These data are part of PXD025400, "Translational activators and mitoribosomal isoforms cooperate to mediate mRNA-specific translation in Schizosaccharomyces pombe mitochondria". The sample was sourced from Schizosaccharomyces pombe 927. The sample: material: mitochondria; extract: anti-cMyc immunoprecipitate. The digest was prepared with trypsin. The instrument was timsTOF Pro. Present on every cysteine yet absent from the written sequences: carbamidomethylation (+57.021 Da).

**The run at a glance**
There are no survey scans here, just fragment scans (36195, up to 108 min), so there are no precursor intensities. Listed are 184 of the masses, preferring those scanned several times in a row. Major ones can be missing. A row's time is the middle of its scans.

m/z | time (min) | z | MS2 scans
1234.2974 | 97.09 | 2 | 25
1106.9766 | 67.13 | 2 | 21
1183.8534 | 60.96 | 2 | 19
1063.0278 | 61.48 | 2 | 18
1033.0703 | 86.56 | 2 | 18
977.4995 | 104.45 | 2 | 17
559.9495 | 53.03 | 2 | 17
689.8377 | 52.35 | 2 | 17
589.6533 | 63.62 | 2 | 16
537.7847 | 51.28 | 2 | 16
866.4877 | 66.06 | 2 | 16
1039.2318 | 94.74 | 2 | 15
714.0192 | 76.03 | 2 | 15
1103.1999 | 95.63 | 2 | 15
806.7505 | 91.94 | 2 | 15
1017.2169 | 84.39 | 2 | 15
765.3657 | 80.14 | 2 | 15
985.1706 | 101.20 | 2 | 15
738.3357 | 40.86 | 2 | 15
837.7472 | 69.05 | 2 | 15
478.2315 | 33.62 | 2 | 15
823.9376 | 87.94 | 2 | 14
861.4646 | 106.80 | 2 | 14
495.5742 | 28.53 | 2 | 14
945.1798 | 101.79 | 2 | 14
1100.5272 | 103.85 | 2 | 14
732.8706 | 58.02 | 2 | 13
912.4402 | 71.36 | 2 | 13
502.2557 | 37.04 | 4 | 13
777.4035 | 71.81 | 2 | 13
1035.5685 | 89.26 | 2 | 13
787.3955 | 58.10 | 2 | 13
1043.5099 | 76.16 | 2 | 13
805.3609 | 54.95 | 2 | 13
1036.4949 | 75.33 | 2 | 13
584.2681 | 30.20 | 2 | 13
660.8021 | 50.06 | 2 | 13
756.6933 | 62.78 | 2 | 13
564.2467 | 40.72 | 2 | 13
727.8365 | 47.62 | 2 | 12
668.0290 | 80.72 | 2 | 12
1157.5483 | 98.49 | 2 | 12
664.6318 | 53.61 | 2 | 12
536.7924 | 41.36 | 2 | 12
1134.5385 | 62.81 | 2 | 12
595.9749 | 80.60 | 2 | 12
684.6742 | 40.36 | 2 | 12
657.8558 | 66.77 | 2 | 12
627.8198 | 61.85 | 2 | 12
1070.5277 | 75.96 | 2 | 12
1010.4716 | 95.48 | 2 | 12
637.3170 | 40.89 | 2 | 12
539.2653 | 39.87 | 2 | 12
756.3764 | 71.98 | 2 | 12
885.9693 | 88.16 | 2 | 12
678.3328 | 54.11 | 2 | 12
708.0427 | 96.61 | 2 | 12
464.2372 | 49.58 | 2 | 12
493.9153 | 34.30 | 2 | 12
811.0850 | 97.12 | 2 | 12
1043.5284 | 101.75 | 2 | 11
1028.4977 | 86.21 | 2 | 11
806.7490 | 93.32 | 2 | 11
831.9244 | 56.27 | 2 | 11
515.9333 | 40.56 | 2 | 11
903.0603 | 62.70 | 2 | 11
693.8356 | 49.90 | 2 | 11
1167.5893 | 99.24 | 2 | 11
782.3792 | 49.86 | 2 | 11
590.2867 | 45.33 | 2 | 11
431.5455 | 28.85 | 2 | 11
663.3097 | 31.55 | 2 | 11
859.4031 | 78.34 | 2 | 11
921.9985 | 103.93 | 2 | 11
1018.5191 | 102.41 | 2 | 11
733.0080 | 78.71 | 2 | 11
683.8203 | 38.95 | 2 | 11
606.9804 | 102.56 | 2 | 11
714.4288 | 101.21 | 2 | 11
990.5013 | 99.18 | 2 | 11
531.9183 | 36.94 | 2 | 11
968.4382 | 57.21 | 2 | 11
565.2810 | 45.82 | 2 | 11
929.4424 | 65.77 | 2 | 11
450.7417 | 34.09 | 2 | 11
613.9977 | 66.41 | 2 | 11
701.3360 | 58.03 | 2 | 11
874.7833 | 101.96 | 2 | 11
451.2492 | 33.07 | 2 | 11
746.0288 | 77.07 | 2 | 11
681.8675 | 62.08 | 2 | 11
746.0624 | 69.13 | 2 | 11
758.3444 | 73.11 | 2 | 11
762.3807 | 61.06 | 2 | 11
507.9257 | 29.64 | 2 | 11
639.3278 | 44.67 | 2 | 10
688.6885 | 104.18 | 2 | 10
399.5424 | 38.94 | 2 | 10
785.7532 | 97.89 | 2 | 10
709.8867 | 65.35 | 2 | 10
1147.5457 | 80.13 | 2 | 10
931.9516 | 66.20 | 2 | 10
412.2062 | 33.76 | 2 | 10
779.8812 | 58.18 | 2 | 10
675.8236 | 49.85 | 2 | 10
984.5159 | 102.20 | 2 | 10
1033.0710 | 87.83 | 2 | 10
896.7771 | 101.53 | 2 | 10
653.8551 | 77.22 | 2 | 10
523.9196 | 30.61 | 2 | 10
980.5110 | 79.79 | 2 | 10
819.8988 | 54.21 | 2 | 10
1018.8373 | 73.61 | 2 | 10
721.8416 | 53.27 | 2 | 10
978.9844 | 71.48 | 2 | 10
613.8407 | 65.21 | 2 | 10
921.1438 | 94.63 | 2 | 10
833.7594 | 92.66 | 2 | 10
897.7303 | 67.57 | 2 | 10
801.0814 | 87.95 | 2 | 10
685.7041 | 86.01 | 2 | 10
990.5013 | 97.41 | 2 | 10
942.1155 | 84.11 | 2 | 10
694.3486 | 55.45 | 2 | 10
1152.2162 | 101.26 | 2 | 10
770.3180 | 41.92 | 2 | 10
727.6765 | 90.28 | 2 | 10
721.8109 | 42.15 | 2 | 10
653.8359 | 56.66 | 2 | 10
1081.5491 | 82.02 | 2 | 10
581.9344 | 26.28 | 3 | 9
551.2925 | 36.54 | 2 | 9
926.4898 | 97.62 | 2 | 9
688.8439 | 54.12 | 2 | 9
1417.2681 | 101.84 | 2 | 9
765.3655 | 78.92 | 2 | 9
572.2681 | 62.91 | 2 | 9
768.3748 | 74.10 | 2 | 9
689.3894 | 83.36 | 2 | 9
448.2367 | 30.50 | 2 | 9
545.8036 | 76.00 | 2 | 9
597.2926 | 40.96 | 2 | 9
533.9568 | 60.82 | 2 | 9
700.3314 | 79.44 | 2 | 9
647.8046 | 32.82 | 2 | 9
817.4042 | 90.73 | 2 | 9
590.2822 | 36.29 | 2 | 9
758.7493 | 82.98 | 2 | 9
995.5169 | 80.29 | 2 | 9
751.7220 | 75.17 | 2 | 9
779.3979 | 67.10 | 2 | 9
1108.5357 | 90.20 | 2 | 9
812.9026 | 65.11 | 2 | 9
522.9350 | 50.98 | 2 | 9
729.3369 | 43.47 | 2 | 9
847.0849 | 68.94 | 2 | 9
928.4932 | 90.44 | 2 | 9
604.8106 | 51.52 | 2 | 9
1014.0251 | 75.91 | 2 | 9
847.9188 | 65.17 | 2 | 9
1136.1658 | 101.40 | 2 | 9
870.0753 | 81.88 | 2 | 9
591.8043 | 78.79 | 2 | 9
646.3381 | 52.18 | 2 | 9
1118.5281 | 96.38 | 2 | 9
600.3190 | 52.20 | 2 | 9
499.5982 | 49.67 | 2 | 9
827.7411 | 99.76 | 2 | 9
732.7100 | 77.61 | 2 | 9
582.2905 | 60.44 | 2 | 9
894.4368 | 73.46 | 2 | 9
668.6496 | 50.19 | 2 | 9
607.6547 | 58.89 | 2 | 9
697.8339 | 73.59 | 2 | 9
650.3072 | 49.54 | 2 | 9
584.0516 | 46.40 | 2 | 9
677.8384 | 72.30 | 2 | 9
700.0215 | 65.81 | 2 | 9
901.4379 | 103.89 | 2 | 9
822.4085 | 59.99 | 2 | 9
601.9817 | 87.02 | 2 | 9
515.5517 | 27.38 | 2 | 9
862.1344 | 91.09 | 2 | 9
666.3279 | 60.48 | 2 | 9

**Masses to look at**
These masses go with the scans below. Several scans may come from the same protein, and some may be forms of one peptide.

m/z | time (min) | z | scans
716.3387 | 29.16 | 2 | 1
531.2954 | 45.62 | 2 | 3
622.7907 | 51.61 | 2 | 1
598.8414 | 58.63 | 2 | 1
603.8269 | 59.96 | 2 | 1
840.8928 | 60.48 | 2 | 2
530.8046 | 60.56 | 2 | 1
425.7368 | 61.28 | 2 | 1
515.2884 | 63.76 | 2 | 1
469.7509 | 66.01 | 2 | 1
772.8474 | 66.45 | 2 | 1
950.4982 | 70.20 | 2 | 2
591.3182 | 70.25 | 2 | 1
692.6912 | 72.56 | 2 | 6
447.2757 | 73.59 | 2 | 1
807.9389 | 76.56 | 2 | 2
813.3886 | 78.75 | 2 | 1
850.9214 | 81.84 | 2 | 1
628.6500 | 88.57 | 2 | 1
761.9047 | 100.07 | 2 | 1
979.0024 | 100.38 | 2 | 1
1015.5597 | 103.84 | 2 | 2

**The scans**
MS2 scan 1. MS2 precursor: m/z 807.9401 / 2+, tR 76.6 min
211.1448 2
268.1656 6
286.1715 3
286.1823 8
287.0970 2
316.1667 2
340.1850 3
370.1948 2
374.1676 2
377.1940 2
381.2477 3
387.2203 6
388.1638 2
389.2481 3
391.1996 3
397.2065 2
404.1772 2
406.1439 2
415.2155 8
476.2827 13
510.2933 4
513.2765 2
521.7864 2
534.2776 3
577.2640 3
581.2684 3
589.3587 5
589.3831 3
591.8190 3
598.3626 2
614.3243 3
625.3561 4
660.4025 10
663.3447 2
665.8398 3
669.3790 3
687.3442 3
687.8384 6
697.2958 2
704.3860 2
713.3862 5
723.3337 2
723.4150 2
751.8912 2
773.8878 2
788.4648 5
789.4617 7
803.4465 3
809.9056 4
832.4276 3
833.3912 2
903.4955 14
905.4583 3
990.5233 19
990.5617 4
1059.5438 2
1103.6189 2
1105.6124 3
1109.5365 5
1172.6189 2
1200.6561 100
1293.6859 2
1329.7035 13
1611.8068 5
Identified fragments: y3 (389.2481) | y4 (476.2827) | y5 (589.3587) | y6 (660.4025) | y7 (788.4648) | y8 (903.4955) | y9 (990.5233) | y10 (1103.6189) | y11 (1200.6561) | y12 (1329.7035) | b3 (286.1715) | b4 (415.2155) | b6 (625.3561) | y11-H2O 2+ (591.8190) | y13-NH3 2+ (713.3862) | b3-H2O (268.1656) | b4-H2O (397.2065) | int PL (211.1448) | int IEP (340.1850)
Putative IDs:
  ATIEPLSDQALSTLR - firm
From: ATP-dependent RNA helicase mss116, mitochondrial (mss116, O13622)

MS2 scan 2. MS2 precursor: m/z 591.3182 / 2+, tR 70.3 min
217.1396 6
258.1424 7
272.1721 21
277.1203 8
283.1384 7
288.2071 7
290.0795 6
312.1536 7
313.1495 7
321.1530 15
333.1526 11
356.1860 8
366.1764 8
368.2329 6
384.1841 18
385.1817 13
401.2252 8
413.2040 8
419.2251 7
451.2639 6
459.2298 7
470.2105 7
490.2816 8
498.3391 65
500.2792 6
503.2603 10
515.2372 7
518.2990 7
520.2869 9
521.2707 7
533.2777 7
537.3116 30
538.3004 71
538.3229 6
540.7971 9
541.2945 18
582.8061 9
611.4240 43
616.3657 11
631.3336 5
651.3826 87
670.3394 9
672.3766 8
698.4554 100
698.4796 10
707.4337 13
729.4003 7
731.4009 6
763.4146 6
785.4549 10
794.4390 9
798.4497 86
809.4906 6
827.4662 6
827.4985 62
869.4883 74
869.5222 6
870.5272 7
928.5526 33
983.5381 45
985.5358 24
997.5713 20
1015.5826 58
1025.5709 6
Identified fragments: y3 (451.2639) | y4 (538.3004) | y5 (651.3826) | y6 (798.4497) | y7 (869.4883) | y8 (983.5381) | y9 2+ (540.7971) | b3 (313.1495) | b4 (384.1841) | y2-NH3 (321.1530) | y4-H2O (520.2869) | y4-NH3 (521.2707) | b4-H2O (366.1764) | precursor-NH3 2+ (582.8061) | int PNA (283.1384)
Putative IDs:
  TPNAFISLYR - firm
From: Abhydrolase domain-containing protein C57A10.08c (SPAC57A10.08c, P87056)

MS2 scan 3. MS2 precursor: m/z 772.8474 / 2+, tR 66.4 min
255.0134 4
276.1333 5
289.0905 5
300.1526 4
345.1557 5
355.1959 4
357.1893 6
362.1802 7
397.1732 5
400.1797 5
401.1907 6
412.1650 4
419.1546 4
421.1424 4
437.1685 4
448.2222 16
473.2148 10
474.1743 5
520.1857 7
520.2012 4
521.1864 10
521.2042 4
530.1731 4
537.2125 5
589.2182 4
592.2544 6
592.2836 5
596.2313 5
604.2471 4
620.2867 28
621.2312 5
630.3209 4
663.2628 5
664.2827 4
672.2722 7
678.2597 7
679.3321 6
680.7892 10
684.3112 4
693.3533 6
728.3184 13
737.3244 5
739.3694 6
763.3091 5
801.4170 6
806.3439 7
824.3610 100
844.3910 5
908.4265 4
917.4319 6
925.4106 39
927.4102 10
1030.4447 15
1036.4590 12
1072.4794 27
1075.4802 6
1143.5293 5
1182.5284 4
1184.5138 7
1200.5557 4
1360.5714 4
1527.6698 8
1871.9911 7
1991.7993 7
Identified fragments: y7 (824.3610) | y8 (925.4106) | y9 (1072.4794) | y11 (1360.5714) | y11 2+ (680.7892) | y12 2+ (737.3244) | b3 (345.1557) | b4 (473.2148) | b5 (620.2867) | y7-H2O (806.3439) | y10-H2O (1182.5284) | y10-NH3 2+ (592.2544) | y11-NH3 2+ (672.2722) | y12-H2O 2+ (728.3184) | int QF (276.1333) | int PCFD (520.1857) | int CQFT (537.2125) | int PCFDSA (678.2597)
Putative IDs:
  ALCQFTPCFDSAK - firm
From: Putative lysophosphatidic acid:oleoyl-CoA acyltransferase (vps66, Q9US27)

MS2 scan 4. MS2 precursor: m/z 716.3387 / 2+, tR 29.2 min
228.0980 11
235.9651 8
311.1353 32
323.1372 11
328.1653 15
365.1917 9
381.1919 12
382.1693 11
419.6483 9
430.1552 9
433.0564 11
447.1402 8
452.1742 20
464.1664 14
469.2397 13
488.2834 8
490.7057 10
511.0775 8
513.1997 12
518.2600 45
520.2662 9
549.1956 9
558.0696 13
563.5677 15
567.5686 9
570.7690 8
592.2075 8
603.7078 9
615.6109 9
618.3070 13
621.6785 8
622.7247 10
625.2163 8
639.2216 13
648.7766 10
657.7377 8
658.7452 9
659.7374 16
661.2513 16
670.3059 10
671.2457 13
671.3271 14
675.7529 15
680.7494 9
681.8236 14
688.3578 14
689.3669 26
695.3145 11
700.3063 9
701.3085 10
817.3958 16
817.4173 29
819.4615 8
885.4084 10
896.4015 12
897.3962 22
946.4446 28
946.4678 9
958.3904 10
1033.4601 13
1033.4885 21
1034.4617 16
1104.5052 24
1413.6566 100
Identified fragments: y4 (518.2600) | y6 (688.3578) | y7 (817.3958) | y8 (946.4446) | y9 (1033.4885) | y10 (1104.5052) | b3 (328.1653) | y6-NH3 (671.3271) | b3-NH3 (311.1353) | b4-H2O (381.1919) | b4-NH3 (382.1693) | b9-H2O (896.4015) | b9-NH3 (897.3962)
Putative IDs:
  QAQASEEGINQEK - firm
From: RbAp48-related WD40 repeat-containing protein prw1 (prw1, O14021)

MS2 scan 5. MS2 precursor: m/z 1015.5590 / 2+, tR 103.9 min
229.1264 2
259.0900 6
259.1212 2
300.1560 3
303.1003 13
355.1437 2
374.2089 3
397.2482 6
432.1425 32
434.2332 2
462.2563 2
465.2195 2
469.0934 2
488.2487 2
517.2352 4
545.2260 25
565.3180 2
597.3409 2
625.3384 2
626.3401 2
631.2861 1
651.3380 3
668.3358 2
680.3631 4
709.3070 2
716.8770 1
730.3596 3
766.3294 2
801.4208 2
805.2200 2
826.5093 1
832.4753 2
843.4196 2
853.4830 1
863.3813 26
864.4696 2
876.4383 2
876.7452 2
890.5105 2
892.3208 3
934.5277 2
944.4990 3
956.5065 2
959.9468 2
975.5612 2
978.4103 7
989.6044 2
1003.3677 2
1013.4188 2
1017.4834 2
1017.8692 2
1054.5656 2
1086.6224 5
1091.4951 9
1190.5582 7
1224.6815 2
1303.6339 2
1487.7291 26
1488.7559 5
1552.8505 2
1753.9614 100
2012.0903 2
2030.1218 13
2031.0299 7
Identified fragments: y8 (890.5105) | y10 (1086.6224) | y16 (1753.9614) | b3 (374.2089) | b5 (631.2861) | b6 (730.3596) | b8 (944.4990) | y2-NH3 (229.1264) | precursor (2030.1218) | int PPC (355.1437)
Putative IDs:
  YLPPCVTLPVPSLLSFAR - good
From: Putative lysophosphatidic acid:oleoyl-CoA acyltransferase (vps66, Q9US27)

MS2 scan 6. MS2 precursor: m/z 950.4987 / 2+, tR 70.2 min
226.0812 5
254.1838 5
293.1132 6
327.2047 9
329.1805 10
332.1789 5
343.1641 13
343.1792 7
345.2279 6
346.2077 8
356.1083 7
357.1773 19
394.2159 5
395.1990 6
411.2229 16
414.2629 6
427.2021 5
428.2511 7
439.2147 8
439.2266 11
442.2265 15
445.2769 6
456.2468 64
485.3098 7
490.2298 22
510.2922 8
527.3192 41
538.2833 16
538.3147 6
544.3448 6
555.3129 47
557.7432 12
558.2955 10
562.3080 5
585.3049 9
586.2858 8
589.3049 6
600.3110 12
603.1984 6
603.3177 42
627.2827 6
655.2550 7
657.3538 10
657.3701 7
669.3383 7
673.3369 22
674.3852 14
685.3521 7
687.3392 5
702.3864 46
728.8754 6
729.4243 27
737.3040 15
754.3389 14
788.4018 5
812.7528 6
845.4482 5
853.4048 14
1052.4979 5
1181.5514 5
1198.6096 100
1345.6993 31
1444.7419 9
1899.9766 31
Identified fragments: y3 (346.2077) | y4 (445.2769) | y5 (544.3448) | y7 (729.4243) | y11 (1198.6096) | y12 2+ (673.3369) | y13 (1444.7419) | b3 (327.2047) | b4 (456.2468) | b5 (555.3129) | b6 (702.3864) | y3-NH3 (329.1805) | y4-NH3 (428.2511) | y5-NH3 (527.3192) | b4-NH3 (439.2147) | b5-NH3 (538.2833) | b6-NH3 (685.3521) | a6 (674.3852) | precursor (1899.9766) | int NEV (343.1641) | int LNE (357.1773) | int NEVF (490.2298)
Putative IDs:
  VLNEVFPNEENAVVQAK - firm
From: ATP-dependent RNA helicase mss116, mitochondrial (mss116, O13622)

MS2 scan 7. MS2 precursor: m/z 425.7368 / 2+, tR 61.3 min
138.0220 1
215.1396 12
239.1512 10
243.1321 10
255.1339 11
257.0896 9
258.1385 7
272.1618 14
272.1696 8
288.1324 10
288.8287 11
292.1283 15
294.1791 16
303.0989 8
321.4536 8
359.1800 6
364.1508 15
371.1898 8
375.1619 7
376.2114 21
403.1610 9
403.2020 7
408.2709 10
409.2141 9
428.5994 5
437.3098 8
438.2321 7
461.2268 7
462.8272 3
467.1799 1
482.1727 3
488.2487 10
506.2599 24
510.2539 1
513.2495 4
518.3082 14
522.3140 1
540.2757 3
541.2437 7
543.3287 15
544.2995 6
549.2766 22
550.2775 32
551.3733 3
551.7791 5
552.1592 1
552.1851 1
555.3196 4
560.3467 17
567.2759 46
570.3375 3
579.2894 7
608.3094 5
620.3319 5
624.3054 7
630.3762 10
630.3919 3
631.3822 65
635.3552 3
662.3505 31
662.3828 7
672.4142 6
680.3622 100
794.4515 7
Identified fragments: y2 (294.1791) | y3 (409.2141) | y4 (510.2539) | y5 (567.2759) | y6 (680.3622) | y5-H2O (549.2766) | y6-H2O (662.3505) | int LGT (272.1618) | int TDF (364.1508)
Putative IDs:
  GILGTDFK - firm
From: ATP-dependent RNA helicase mss116, mitochondrial (mss116, O13622)

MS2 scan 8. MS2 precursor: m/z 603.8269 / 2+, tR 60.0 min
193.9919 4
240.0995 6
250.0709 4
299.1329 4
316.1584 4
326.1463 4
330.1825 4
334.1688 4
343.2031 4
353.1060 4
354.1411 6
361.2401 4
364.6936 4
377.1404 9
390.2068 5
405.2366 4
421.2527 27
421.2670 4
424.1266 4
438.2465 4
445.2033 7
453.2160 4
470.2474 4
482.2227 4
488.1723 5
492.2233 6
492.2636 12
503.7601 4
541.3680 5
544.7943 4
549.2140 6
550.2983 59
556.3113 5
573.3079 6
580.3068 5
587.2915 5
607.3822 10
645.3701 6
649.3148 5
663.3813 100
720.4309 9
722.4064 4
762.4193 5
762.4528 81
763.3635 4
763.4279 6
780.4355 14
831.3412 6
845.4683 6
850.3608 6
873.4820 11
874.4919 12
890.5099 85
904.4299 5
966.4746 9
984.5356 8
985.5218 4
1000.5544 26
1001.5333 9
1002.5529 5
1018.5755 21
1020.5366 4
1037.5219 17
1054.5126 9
Identified fragments: y3 (421.2527) | y4 (550.2983) | y5 (663.3813) | y6 (762.4528) | y7 (890.5099) | y8 (1018.5755) | b4 (445.2033) | y5-H2O (645.3701) | y7-NH3 (873.4820) | y8-H2O (1000.5544) | y8-NH3 (1001.5333) | y9-NH3 2+ (544.7943) | b3-H2O (299.1329) | y7-NH3 iso1 (874.4919)
Putative IDs:
  TSQQVIEFVR - firm
From: Protein phosphatase 2C homolog 3 (ptc3, Q09173)

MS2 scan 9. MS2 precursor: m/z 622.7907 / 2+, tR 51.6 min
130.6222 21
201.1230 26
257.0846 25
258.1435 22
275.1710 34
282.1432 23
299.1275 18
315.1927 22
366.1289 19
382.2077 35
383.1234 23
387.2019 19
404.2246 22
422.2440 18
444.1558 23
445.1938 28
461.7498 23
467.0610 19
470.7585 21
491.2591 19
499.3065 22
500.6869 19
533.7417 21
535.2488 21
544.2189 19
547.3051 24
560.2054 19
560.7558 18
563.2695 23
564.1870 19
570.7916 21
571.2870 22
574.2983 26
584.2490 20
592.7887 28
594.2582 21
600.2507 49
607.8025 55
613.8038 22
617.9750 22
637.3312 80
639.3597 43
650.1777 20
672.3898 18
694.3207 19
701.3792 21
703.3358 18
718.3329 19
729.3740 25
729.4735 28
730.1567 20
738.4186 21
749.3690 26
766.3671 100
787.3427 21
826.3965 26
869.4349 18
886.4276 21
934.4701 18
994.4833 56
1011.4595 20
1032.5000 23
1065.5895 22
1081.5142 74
Identified fragments: y2 (275.1710) | y3 (422.2440) | y5 (637.3312) | y6 (766.3671) | y8 (994.4833) | y9 (1081.5142) | b3 (366.1289) | y2-NH3 (258.1435) | int SDLE (445.1938)
Putative IDs:
  YSDLESQFQK - firm
From: Putative nucleosome assembly protein C364.06 (SPCC364.06, O59797)

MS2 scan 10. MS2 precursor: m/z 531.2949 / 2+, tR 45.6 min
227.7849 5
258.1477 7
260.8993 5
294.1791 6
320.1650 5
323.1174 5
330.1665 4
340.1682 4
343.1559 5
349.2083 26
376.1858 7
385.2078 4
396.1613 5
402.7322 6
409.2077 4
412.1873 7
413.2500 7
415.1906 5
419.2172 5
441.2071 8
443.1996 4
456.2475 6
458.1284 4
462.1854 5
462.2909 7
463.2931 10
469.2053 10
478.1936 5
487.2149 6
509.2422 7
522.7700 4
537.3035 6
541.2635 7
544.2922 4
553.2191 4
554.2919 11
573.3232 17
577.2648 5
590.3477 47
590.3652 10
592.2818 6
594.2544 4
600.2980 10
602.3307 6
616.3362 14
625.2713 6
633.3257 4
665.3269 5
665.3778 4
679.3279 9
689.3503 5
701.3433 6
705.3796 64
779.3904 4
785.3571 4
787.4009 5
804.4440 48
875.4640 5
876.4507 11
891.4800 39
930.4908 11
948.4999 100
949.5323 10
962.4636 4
Identified fragments: y3 (349.2083) | y4 (462.2909) | y5 (590.3477) | y6 (705.3796) | y7 (804.4440) | y7 2+ (402.7322) | y8 (891.4800) | y9 (948.4999) | b3 (258.1477) | b6 (600.2980) | y5-NH3 (573.3232) | y9-H2O (930.4908) | int VDQL (456.2475)
Putative IDs:
  IGSVDQLTTK - firm
From: Abhydrolase domain-containing protein C57A10.08c (SPAC57A10.08c, P87056)

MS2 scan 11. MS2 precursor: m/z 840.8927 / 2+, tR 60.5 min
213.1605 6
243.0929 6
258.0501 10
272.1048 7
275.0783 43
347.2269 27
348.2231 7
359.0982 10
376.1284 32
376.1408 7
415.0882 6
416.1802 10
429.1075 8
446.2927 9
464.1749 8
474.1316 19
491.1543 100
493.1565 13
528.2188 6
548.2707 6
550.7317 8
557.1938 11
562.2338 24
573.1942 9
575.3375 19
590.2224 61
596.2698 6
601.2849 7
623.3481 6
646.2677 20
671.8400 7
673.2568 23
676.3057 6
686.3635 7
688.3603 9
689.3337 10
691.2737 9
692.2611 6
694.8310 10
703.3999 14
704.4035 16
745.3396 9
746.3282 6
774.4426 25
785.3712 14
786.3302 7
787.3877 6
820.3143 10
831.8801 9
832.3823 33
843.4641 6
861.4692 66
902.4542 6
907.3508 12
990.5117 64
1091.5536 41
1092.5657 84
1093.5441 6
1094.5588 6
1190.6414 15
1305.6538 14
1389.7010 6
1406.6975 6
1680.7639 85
Identified fragments: y3 (347.2269) | y4 (446.2927) | y5 (575.3375) | y6 (703.3999) | y7 (774.4426) | y8 (861.4692) | y9 (990.5117) | y10 (1091.5536) | y11 (1190.6414) | y12 (1305.6538) | y13 (1406.6975) | b2 (275.0783) | b3 (376.1284) | b4 (491.1543) | b5 (590.2224) | b6 (691.2737) | b7 (820.3143) | b8 (907.3508) | y6-NH3 (686.3635) | y8-H2O (843.4641) | b2-NH3 (258.0501) | b3-NH3 (359.0982) | b4-NH3 (474.1316) | b5-NH3 (573.1942) | b6-H2O (673.2568) | precursor-H2O 2+ (831.8801) | precursor-NH3 2+ (832.3823) | precursor (1680.7639) | int VL (213.1605) | int ESAQ (416.1802)
Putative IDs:
  NCTDVTESAQEVLSK - firm
From: Putative lysophosphatidic acid:oleoyl-CoA acyltransferase (vps66, Q9US27)

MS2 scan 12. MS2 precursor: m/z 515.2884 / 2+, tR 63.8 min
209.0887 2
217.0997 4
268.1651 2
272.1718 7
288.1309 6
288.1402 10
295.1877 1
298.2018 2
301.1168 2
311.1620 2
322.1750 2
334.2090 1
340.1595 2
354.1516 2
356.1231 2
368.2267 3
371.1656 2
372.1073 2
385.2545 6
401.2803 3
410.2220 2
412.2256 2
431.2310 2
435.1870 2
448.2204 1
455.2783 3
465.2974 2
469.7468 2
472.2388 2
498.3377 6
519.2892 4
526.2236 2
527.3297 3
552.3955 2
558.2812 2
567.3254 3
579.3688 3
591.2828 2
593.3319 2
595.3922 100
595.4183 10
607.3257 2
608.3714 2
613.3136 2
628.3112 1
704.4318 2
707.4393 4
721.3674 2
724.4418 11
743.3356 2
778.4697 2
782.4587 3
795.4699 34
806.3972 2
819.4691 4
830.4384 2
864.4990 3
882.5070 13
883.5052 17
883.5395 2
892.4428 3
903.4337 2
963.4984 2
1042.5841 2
Identified fragments: y2 (272.1718) | y3 (385.2545) | y4 (498.3377) | y5 (595.3922) | y5 2+ (298.2018) | y6 (724.4418) | y7 (795.4699) | y8 (882.5070) | b4 (435.1870) | y3-NH3 (368.2267) | y8-H2O (864.4990) | b2-H2O (217.0997) | b3-H2O (288.1309)
Putative IDs:
  FSAEPLIPR - firm
From: Putative lysophosphatidic acid:oleoyl-CoA acyltransferase (vps66, Q9US27)

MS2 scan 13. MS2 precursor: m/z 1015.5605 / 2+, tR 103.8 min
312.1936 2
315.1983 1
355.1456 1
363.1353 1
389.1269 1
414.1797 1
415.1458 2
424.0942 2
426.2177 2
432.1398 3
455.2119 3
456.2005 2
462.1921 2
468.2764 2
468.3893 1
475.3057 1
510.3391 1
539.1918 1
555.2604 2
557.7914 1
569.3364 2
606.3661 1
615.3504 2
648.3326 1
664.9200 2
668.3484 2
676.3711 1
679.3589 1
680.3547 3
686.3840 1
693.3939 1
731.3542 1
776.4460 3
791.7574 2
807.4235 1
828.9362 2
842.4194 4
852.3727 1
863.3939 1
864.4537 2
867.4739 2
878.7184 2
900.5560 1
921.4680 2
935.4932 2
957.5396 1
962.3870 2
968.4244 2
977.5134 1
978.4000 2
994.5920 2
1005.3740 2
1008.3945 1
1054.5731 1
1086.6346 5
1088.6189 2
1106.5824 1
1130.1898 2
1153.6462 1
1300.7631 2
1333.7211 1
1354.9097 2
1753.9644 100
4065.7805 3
Identified fragments: y10 (1086.6346) | y12 (1300.7631) | y16 (1753.9644) | int TLP (312.1936) | int PPC (355.1456) | int PPCVT (555.2604) | int PPCVTL (668.3484)
Putative IDs:
  YLPPCVTLPVPSLLSFAR - speculative
  TTLGLFATAVVLYGANVYR at M+1 - speculative
More than one sequence is compatible with the scan.
From: Putative lysophosphatidic acid:oleoyl-CoA acyltransferase (vps66, Q9US27), if the peptide is right

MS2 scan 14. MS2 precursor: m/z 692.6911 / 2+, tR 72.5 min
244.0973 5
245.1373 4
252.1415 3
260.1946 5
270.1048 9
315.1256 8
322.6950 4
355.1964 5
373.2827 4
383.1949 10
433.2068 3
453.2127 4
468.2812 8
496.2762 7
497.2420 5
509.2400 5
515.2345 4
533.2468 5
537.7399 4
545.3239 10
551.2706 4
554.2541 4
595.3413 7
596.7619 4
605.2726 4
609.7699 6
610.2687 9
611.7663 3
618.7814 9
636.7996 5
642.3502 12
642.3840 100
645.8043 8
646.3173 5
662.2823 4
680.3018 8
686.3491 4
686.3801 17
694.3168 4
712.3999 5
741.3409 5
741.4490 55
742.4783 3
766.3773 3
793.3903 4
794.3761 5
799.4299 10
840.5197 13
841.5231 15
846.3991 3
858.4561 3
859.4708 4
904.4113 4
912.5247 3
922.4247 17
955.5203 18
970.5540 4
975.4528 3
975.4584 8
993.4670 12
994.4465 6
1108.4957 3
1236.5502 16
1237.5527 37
Identified fragments: nothing assigned
Putative IDs: not identified

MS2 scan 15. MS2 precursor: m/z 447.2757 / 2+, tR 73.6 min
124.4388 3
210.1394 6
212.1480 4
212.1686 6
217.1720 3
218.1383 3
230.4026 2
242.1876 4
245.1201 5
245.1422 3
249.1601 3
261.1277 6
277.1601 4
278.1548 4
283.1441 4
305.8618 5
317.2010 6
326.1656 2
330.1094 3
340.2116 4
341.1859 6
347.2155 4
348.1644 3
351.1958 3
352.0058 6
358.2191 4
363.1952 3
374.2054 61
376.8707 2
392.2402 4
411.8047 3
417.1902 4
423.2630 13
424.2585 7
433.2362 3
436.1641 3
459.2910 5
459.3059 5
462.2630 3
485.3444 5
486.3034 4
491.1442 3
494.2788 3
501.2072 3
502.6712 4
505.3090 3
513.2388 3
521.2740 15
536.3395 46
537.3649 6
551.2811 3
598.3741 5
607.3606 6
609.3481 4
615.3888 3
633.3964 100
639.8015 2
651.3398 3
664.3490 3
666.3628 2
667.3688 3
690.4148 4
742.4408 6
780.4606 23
Identified fragments: y3 (423.2630) | y4 (536.3395) | y5 (633.3964) | y5 2+ (317.2010) | y6 (780.4606) | b3 (358.2191) | y2-H2O (242.1876) | int PLY (374.2054) | int FPLY (521.2740)
Putative IDs:
  IFPLYIK - good
From: Putative lysophosphatidic acid:oleoyl-CoA acyltransferase (vps66, Q9US27)

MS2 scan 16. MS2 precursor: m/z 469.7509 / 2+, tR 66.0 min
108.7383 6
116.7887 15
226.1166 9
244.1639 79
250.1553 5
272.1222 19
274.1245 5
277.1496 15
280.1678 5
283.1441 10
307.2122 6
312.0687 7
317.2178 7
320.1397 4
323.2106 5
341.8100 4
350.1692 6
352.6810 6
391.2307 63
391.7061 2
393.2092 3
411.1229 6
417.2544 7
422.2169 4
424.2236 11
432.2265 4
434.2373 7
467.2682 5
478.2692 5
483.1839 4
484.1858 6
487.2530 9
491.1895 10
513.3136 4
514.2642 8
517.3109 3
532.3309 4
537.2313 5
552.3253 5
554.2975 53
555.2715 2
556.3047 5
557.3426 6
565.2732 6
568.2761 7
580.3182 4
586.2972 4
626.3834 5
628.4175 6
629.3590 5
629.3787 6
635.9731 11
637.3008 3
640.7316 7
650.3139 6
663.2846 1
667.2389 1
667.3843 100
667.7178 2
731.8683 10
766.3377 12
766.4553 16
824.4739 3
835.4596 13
Identified fragments: y2 (244.1639) | y3 (391.2307) | y4 (554.2975) | y5 (667.3843) | y6 (766.4553) | b3 (272.1222) | int IYF (424.2236)
Putative IDs:
  DGVIYFPK - firm
From: 26S proteasome regulatory subunit rpn12 (rpn12, P50524)

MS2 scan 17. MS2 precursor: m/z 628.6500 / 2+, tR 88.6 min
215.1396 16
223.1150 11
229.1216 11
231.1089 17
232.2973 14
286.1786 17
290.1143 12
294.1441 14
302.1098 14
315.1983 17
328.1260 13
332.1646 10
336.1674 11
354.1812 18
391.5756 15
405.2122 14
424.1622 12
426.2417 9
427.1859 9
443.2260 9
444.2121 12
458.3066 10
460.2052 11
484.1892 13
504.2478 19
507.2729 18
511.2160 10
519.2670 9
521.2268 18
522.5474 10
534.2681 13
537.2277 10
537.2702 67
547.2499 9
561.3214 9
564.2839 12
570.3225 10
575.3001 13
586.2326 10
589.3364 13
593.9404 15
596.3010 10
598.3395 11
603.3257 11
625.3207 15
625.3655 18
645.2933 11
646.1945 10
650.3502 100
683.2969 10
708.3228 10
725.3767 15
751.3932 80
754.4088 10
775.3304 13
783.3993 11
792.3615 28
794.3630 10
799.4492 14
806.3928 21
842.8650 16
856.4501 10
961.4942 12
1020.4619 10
Identified fragments: nothing assigned
Putative IDs: no peptide assigned

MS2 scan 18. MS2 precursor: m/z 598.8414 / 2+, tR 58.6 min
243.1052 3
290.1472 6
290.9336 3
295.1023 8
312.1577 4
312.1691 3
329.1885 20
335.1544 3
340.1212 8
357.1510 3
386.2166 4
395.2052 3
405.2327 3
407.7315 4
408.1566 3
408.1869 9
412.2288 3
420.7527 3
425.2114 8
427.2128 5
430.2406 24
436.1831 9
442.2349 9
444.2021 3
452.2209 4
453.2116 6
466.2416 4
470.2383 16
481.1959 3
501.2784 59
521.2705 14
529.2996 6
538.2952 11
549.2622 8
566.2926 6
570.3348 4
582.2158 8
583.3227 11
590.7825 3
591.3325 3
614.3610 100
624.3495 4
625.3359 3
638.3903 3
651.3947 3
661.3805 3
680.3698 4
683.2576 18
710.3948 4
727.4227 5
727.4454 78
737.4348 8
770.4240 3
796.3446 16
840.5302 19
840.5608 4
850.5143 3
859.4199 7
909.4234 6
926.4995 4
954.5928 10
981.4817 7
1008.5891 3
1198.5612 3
Identified fragments: y3 (329.1885) | y4 (430.2406) | y5 (501.2784) | y6 (614.3610) | y7 (727.4454) | y8 (840.5302) | y11 2+ (570.3348) | b3 (243.1052) | b4 (357.1510) | b5 (470.2383) | b6 (583.3227) | y3-NH3 (312.1691) | y4-H2O (412.2288) | y10-NH3 (1008.5891) | b4-NH3 (340.1212) | b5-H2O (452.2209) | b5-NH3 (453.2116) | b6-NH3 (566.2926)
Putative IDs:
  GNANLLIATPGR - firm
From: ATP-dependent RNA helicase mss116, mitochondrial (mss116, O13622)
Apparently also in the isolation window: FAALLTSCCR (2+, m/z 599.79): b3 (290.1472) | y4 (582.2158) | y5 (683.2576) | y6 (796.3446) | y7 (909.4234)

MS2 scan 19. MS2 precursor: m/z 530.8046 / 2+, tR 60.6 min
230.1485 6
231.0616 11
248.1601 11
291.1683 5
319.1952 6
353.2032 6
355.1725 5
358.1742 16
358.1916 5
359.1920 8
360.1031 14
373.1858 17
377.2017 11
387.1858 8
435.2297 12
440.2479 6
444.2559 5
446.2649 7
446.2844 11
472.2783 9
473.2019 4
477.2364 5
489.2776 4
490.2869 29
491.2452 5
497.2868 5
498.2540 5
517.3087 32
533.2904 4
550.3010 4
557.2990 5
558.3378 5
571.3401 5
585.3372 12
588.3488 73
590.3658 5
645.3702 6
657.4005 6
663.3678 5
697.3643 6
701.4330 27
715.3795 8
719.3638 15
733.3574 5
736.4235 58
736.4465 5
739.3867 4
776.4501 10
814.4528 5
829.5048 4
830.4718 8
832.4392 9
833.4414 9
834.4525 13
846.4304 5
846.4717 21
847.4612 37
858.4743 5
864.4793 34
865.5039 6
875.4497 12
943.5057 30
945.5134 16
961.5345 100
Identified fragments: y2 (248.1601) | y3 (377.2017) | y4 (490.2869) | y6 (736.4235) | y7 (864.4793) | y8 (961.5345) | y2-H2O (230.1485) | y3-H2O (359.1920) | y4-H2O (472.2783) | y5-H2O (571.3401) | y7-H2O (846.4717) | y7-NH3 (847.4612) | int PQF (373.1858) | int PQFVI (585.3372)
Putative IDs:
  VPQFVIETK - firm
From: ATP-dependent RNA helicase mss116, mitochondrial (mss116, O13622)
Apparently also in the isolation window: DDELAALASR (2+, m/z 530.77): b2 (231.0616) | b3 (360.1031) | y5 (517.3087) | y6 (588.3488) | y7 (701.4330) | y8 (830.4718)

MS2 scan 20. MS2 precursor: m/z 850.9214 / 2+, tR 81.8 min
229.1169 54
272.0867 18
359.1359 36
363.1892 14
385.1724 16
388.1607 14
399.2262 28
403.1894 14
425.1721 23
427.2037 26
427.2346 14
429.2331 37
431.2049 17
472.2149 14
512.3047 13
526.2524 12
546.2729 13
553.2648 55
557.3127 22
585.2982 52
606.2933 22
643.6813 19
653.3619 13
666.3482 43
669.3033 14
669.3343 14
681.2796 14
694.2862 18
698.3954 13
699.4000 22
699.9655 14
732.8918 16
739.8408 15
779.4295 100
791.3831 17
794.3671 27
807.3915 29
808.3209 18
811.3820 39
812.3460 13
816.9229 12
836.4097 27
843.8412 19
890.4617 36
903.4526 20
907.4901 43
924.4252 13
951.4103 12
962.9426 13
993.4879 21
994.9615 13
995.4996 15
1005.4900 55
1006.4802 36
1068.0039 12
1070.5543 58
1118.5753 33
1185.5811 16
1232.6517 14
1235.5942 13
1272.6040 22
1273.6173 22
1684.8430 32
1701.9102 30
Identified fragments: y4 (553.2648) | y5 (666.3482) | y6 (779.4295) | y7 (907.4901) | y8 (1070.5543) | y9 (1185.5811) | y10 (1272.6040) | b2 (229.1169) | b4 (429.2331) | b7 (794.3671) | y7-NH3 (890.4617) | y10 iso1 (1273.6173)
Putative IDs:
  IDISSDYQLLNEYK - firm
From: Abhydrolase domain-containing protein C57A10.08c (SPAC57A10.08c, P87056)

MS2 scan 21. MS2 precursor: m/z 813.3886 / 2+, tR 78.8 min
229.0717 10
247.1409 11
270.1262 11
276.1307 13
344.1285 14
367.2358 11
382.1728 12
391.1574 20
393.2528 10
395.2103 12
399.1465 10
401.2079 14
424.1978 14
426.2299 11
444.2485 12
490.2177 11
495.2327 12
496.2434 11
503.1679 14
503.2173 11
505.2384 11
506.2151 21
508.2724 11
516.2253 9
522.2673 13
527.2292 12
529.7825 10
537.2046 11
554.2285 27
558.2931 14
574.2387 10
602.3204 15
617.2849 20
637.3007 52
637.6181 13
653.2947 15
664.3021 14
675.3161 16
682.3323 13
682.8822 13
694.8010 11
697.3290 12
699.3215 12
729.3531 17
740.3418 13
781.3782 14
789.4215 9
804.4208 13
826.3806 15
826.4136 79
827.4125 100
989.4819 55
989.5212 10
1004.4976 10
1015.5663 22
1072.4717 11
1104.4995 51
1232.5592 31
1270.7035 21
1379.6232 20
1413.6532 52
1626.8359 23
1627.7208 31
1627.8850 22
Identified fragments: y4 (558.2931) | y6 (729.3531) | y7 (826.4136) | y8 (989.4819) | y8 2+ (495.2327) | y9 (1104.4995) | y10 (1232.5592) | y11 (1379.6232) | b2 (247.1409) | b4 (522.2673) | b5 (637.3007) | b4-NH3 (505.2384) | int FQDY (554.2285)
Putative IDs:
  VFFQDYPGNYTFK - firm
From: Abhydrolase domain-containing protein C57A10.08c (SPAC57A10.08c, P87056)

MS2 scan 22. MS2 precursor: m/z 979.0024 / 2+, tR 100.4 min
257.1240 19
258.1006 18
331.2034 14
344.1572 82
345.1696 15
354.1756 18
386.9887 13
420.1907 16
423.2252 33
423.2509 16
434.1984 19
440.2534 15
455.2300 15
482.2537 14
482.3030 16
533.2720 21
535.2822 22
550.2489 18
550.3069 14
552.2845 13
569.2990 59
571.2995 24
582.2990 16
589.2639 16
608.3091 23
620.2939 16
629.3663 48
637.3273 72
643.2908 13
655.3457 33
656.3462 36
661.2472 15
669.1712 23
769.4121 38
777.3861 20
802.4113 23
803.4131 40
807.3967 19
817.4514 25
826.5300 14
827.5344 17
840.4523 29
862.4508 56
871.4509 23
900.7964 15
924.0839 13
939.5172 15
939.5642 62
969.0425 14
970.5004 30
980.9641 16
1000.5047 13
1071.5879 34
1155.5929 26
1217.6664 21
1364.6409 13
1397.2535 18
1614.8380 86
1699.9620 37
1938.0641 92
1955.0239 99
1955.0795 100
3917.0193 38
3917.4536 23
Identified fragments: y4 (482.2537) | y5 (569.2990) | y7 (769.4121) | y8 (840.4523) | y9 (939.5172) | y11 (1155.5929) | y16 2+ (871.4509) | b3 (344.1572) | b6 (655.3457) | b7 (802.4113) | y16-H2O 2+ (862.4508) | b6-H2O (637.3273) | precursor-NH3 2+ (970.5004) | int QQP (354.1756) | int QPTL (440.2534)
Putative IDs:
  SQQPTLFSEVASLSSTFK - firm
From: ATP-dependent RNA helicase mss116, mitochondrial (mss116, O13622)

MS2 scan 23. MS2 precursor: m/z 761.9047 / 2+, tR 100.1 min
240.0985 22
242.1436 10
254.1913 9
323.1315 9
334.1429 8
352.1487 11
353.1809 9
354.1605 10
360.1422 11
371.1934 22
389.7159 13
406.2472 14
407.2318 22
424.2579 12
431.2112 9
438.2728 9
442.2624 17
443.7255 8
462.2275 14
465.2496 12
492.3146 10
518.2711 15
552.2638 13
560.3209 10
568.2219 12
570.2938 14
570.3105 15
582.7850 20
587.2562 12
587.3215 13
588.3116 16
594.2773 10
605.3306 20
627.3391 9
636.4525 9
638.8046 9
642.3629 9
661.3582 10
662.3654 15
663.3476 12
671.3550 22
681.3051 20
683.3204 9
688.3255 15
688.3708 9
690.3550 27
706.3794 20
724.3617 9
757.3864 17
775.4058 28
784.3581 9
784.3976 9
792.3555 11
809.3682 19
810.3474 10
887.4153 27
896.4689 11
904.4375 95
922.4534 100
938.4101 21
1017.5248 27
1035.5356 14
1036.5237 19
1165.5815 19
Identified fragments: b4 (442.2624) | b5 (605.3306) | b6 (706.3794) | b8 (922.4534) | b9 (1035.5356) | b4-H2O (424.2579) | b5-H2O (587.3215) | b6-H2O (688.3708) | b7-H2O (775.4058) | b8-H2O (904.4375) | b9-H2O (1017.5248) | int SYT-H2O (334.1429) | int SYT (352.1487) | int LEQ-H2O (353.1809) | int LEQ (371.1934) | int TSEL (431.2112)
Putative IDs:
  QLLSYTSELEQIV - good
From: 26S proteasome regulatory subunit rpn12 (rpn12, P50524)

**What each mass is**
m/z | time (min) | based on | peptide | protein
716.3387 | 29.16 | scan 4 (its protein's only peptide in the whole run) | QAQASEEGINQEK | prw1 (rests on one peptide)
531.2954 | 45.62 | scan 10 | IGSVDQLTTK | SPAC57A10.08c
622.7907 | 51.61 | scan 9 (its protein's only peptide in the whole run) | YSDLESQFQK | SPCC364.06 (rests on one peptide)
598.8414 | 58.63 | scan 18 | GNANLLIATPGR | mss116
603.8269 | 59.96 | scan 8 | TSQQVIEFVR | ptc3
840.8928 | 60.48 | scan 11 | NCTDVTESAQEVLSK | vps66
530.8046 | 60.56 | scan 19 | VPQFVIETK | mss116
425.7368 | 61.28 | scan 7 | GILGTDFK | mss116
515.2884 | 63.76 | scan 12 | FSAEPLIPR | vps66
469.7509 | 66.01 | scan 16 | DGVIYFPK | rpn12
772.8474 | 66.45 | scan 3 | ALCQFTPCFDSAK | vps66
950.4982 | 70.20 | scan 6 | VLNEVFPNEENAVVQAK | mss116
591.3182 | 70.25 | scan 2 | TPNAFISLYR | SPAC57A10.08c
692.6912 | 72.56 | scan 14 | unlabelled | -
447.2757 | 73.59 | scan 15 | IFPLYIK | vps66
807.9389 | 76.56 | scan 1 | ATIEPLSDQALSTLR | mss116
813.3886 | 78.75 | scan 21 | VFFQDYPGNYTFK | SPAC57A10.08c
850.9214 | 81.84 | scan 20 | IDISSDYQLLNEYK | SPAC57A10.08c
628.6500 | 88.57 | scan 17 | unlabelled | -
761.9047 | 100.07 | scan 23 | QLLSYTSELEQIV | rpn12
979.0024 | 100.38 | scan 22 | SQQPTLFSEVASLSSTFK | mss116
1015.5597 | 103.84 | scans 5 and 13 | YLPPCVTLPVPSLLSFAR | vps66

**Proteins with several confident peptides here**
- Scans 1, 6, 7, 18, 19 and 22: 6 peptides of ATP-dependent RNA helicase mss116, mitochondrial (mss116, O13622). These scans cover residues 33-50, 68-84, 162-173, 240-247, 263-271 and 416-430 of its 535 residues.
- Scans 2, 10, 20 and 21: 4 peptides of Abhydrolase domain-containing protein C57A10.08c (SPAC57A10.08c, P87056). These scans cover residues 67-80, 148-157, 226-235 and 318-330 of its 364 residues.
- Scans 3, 5, 11, 12 and 15: 5 peptides of Putative lysophosphatidic acid:oleoyl-CoA acyltransferase (vps66, Q9US27). These scans cover residues 196-208, 213-237 and 251-274 of its 300 residues. Scan 13 may belong here too.
- Scans 16 and 23: 2 peptides of 26S proteasome regulatory subunit rpn12 (rpn12, P50524). These scans cover residues 216-223 and 258-270 of its 270 residues.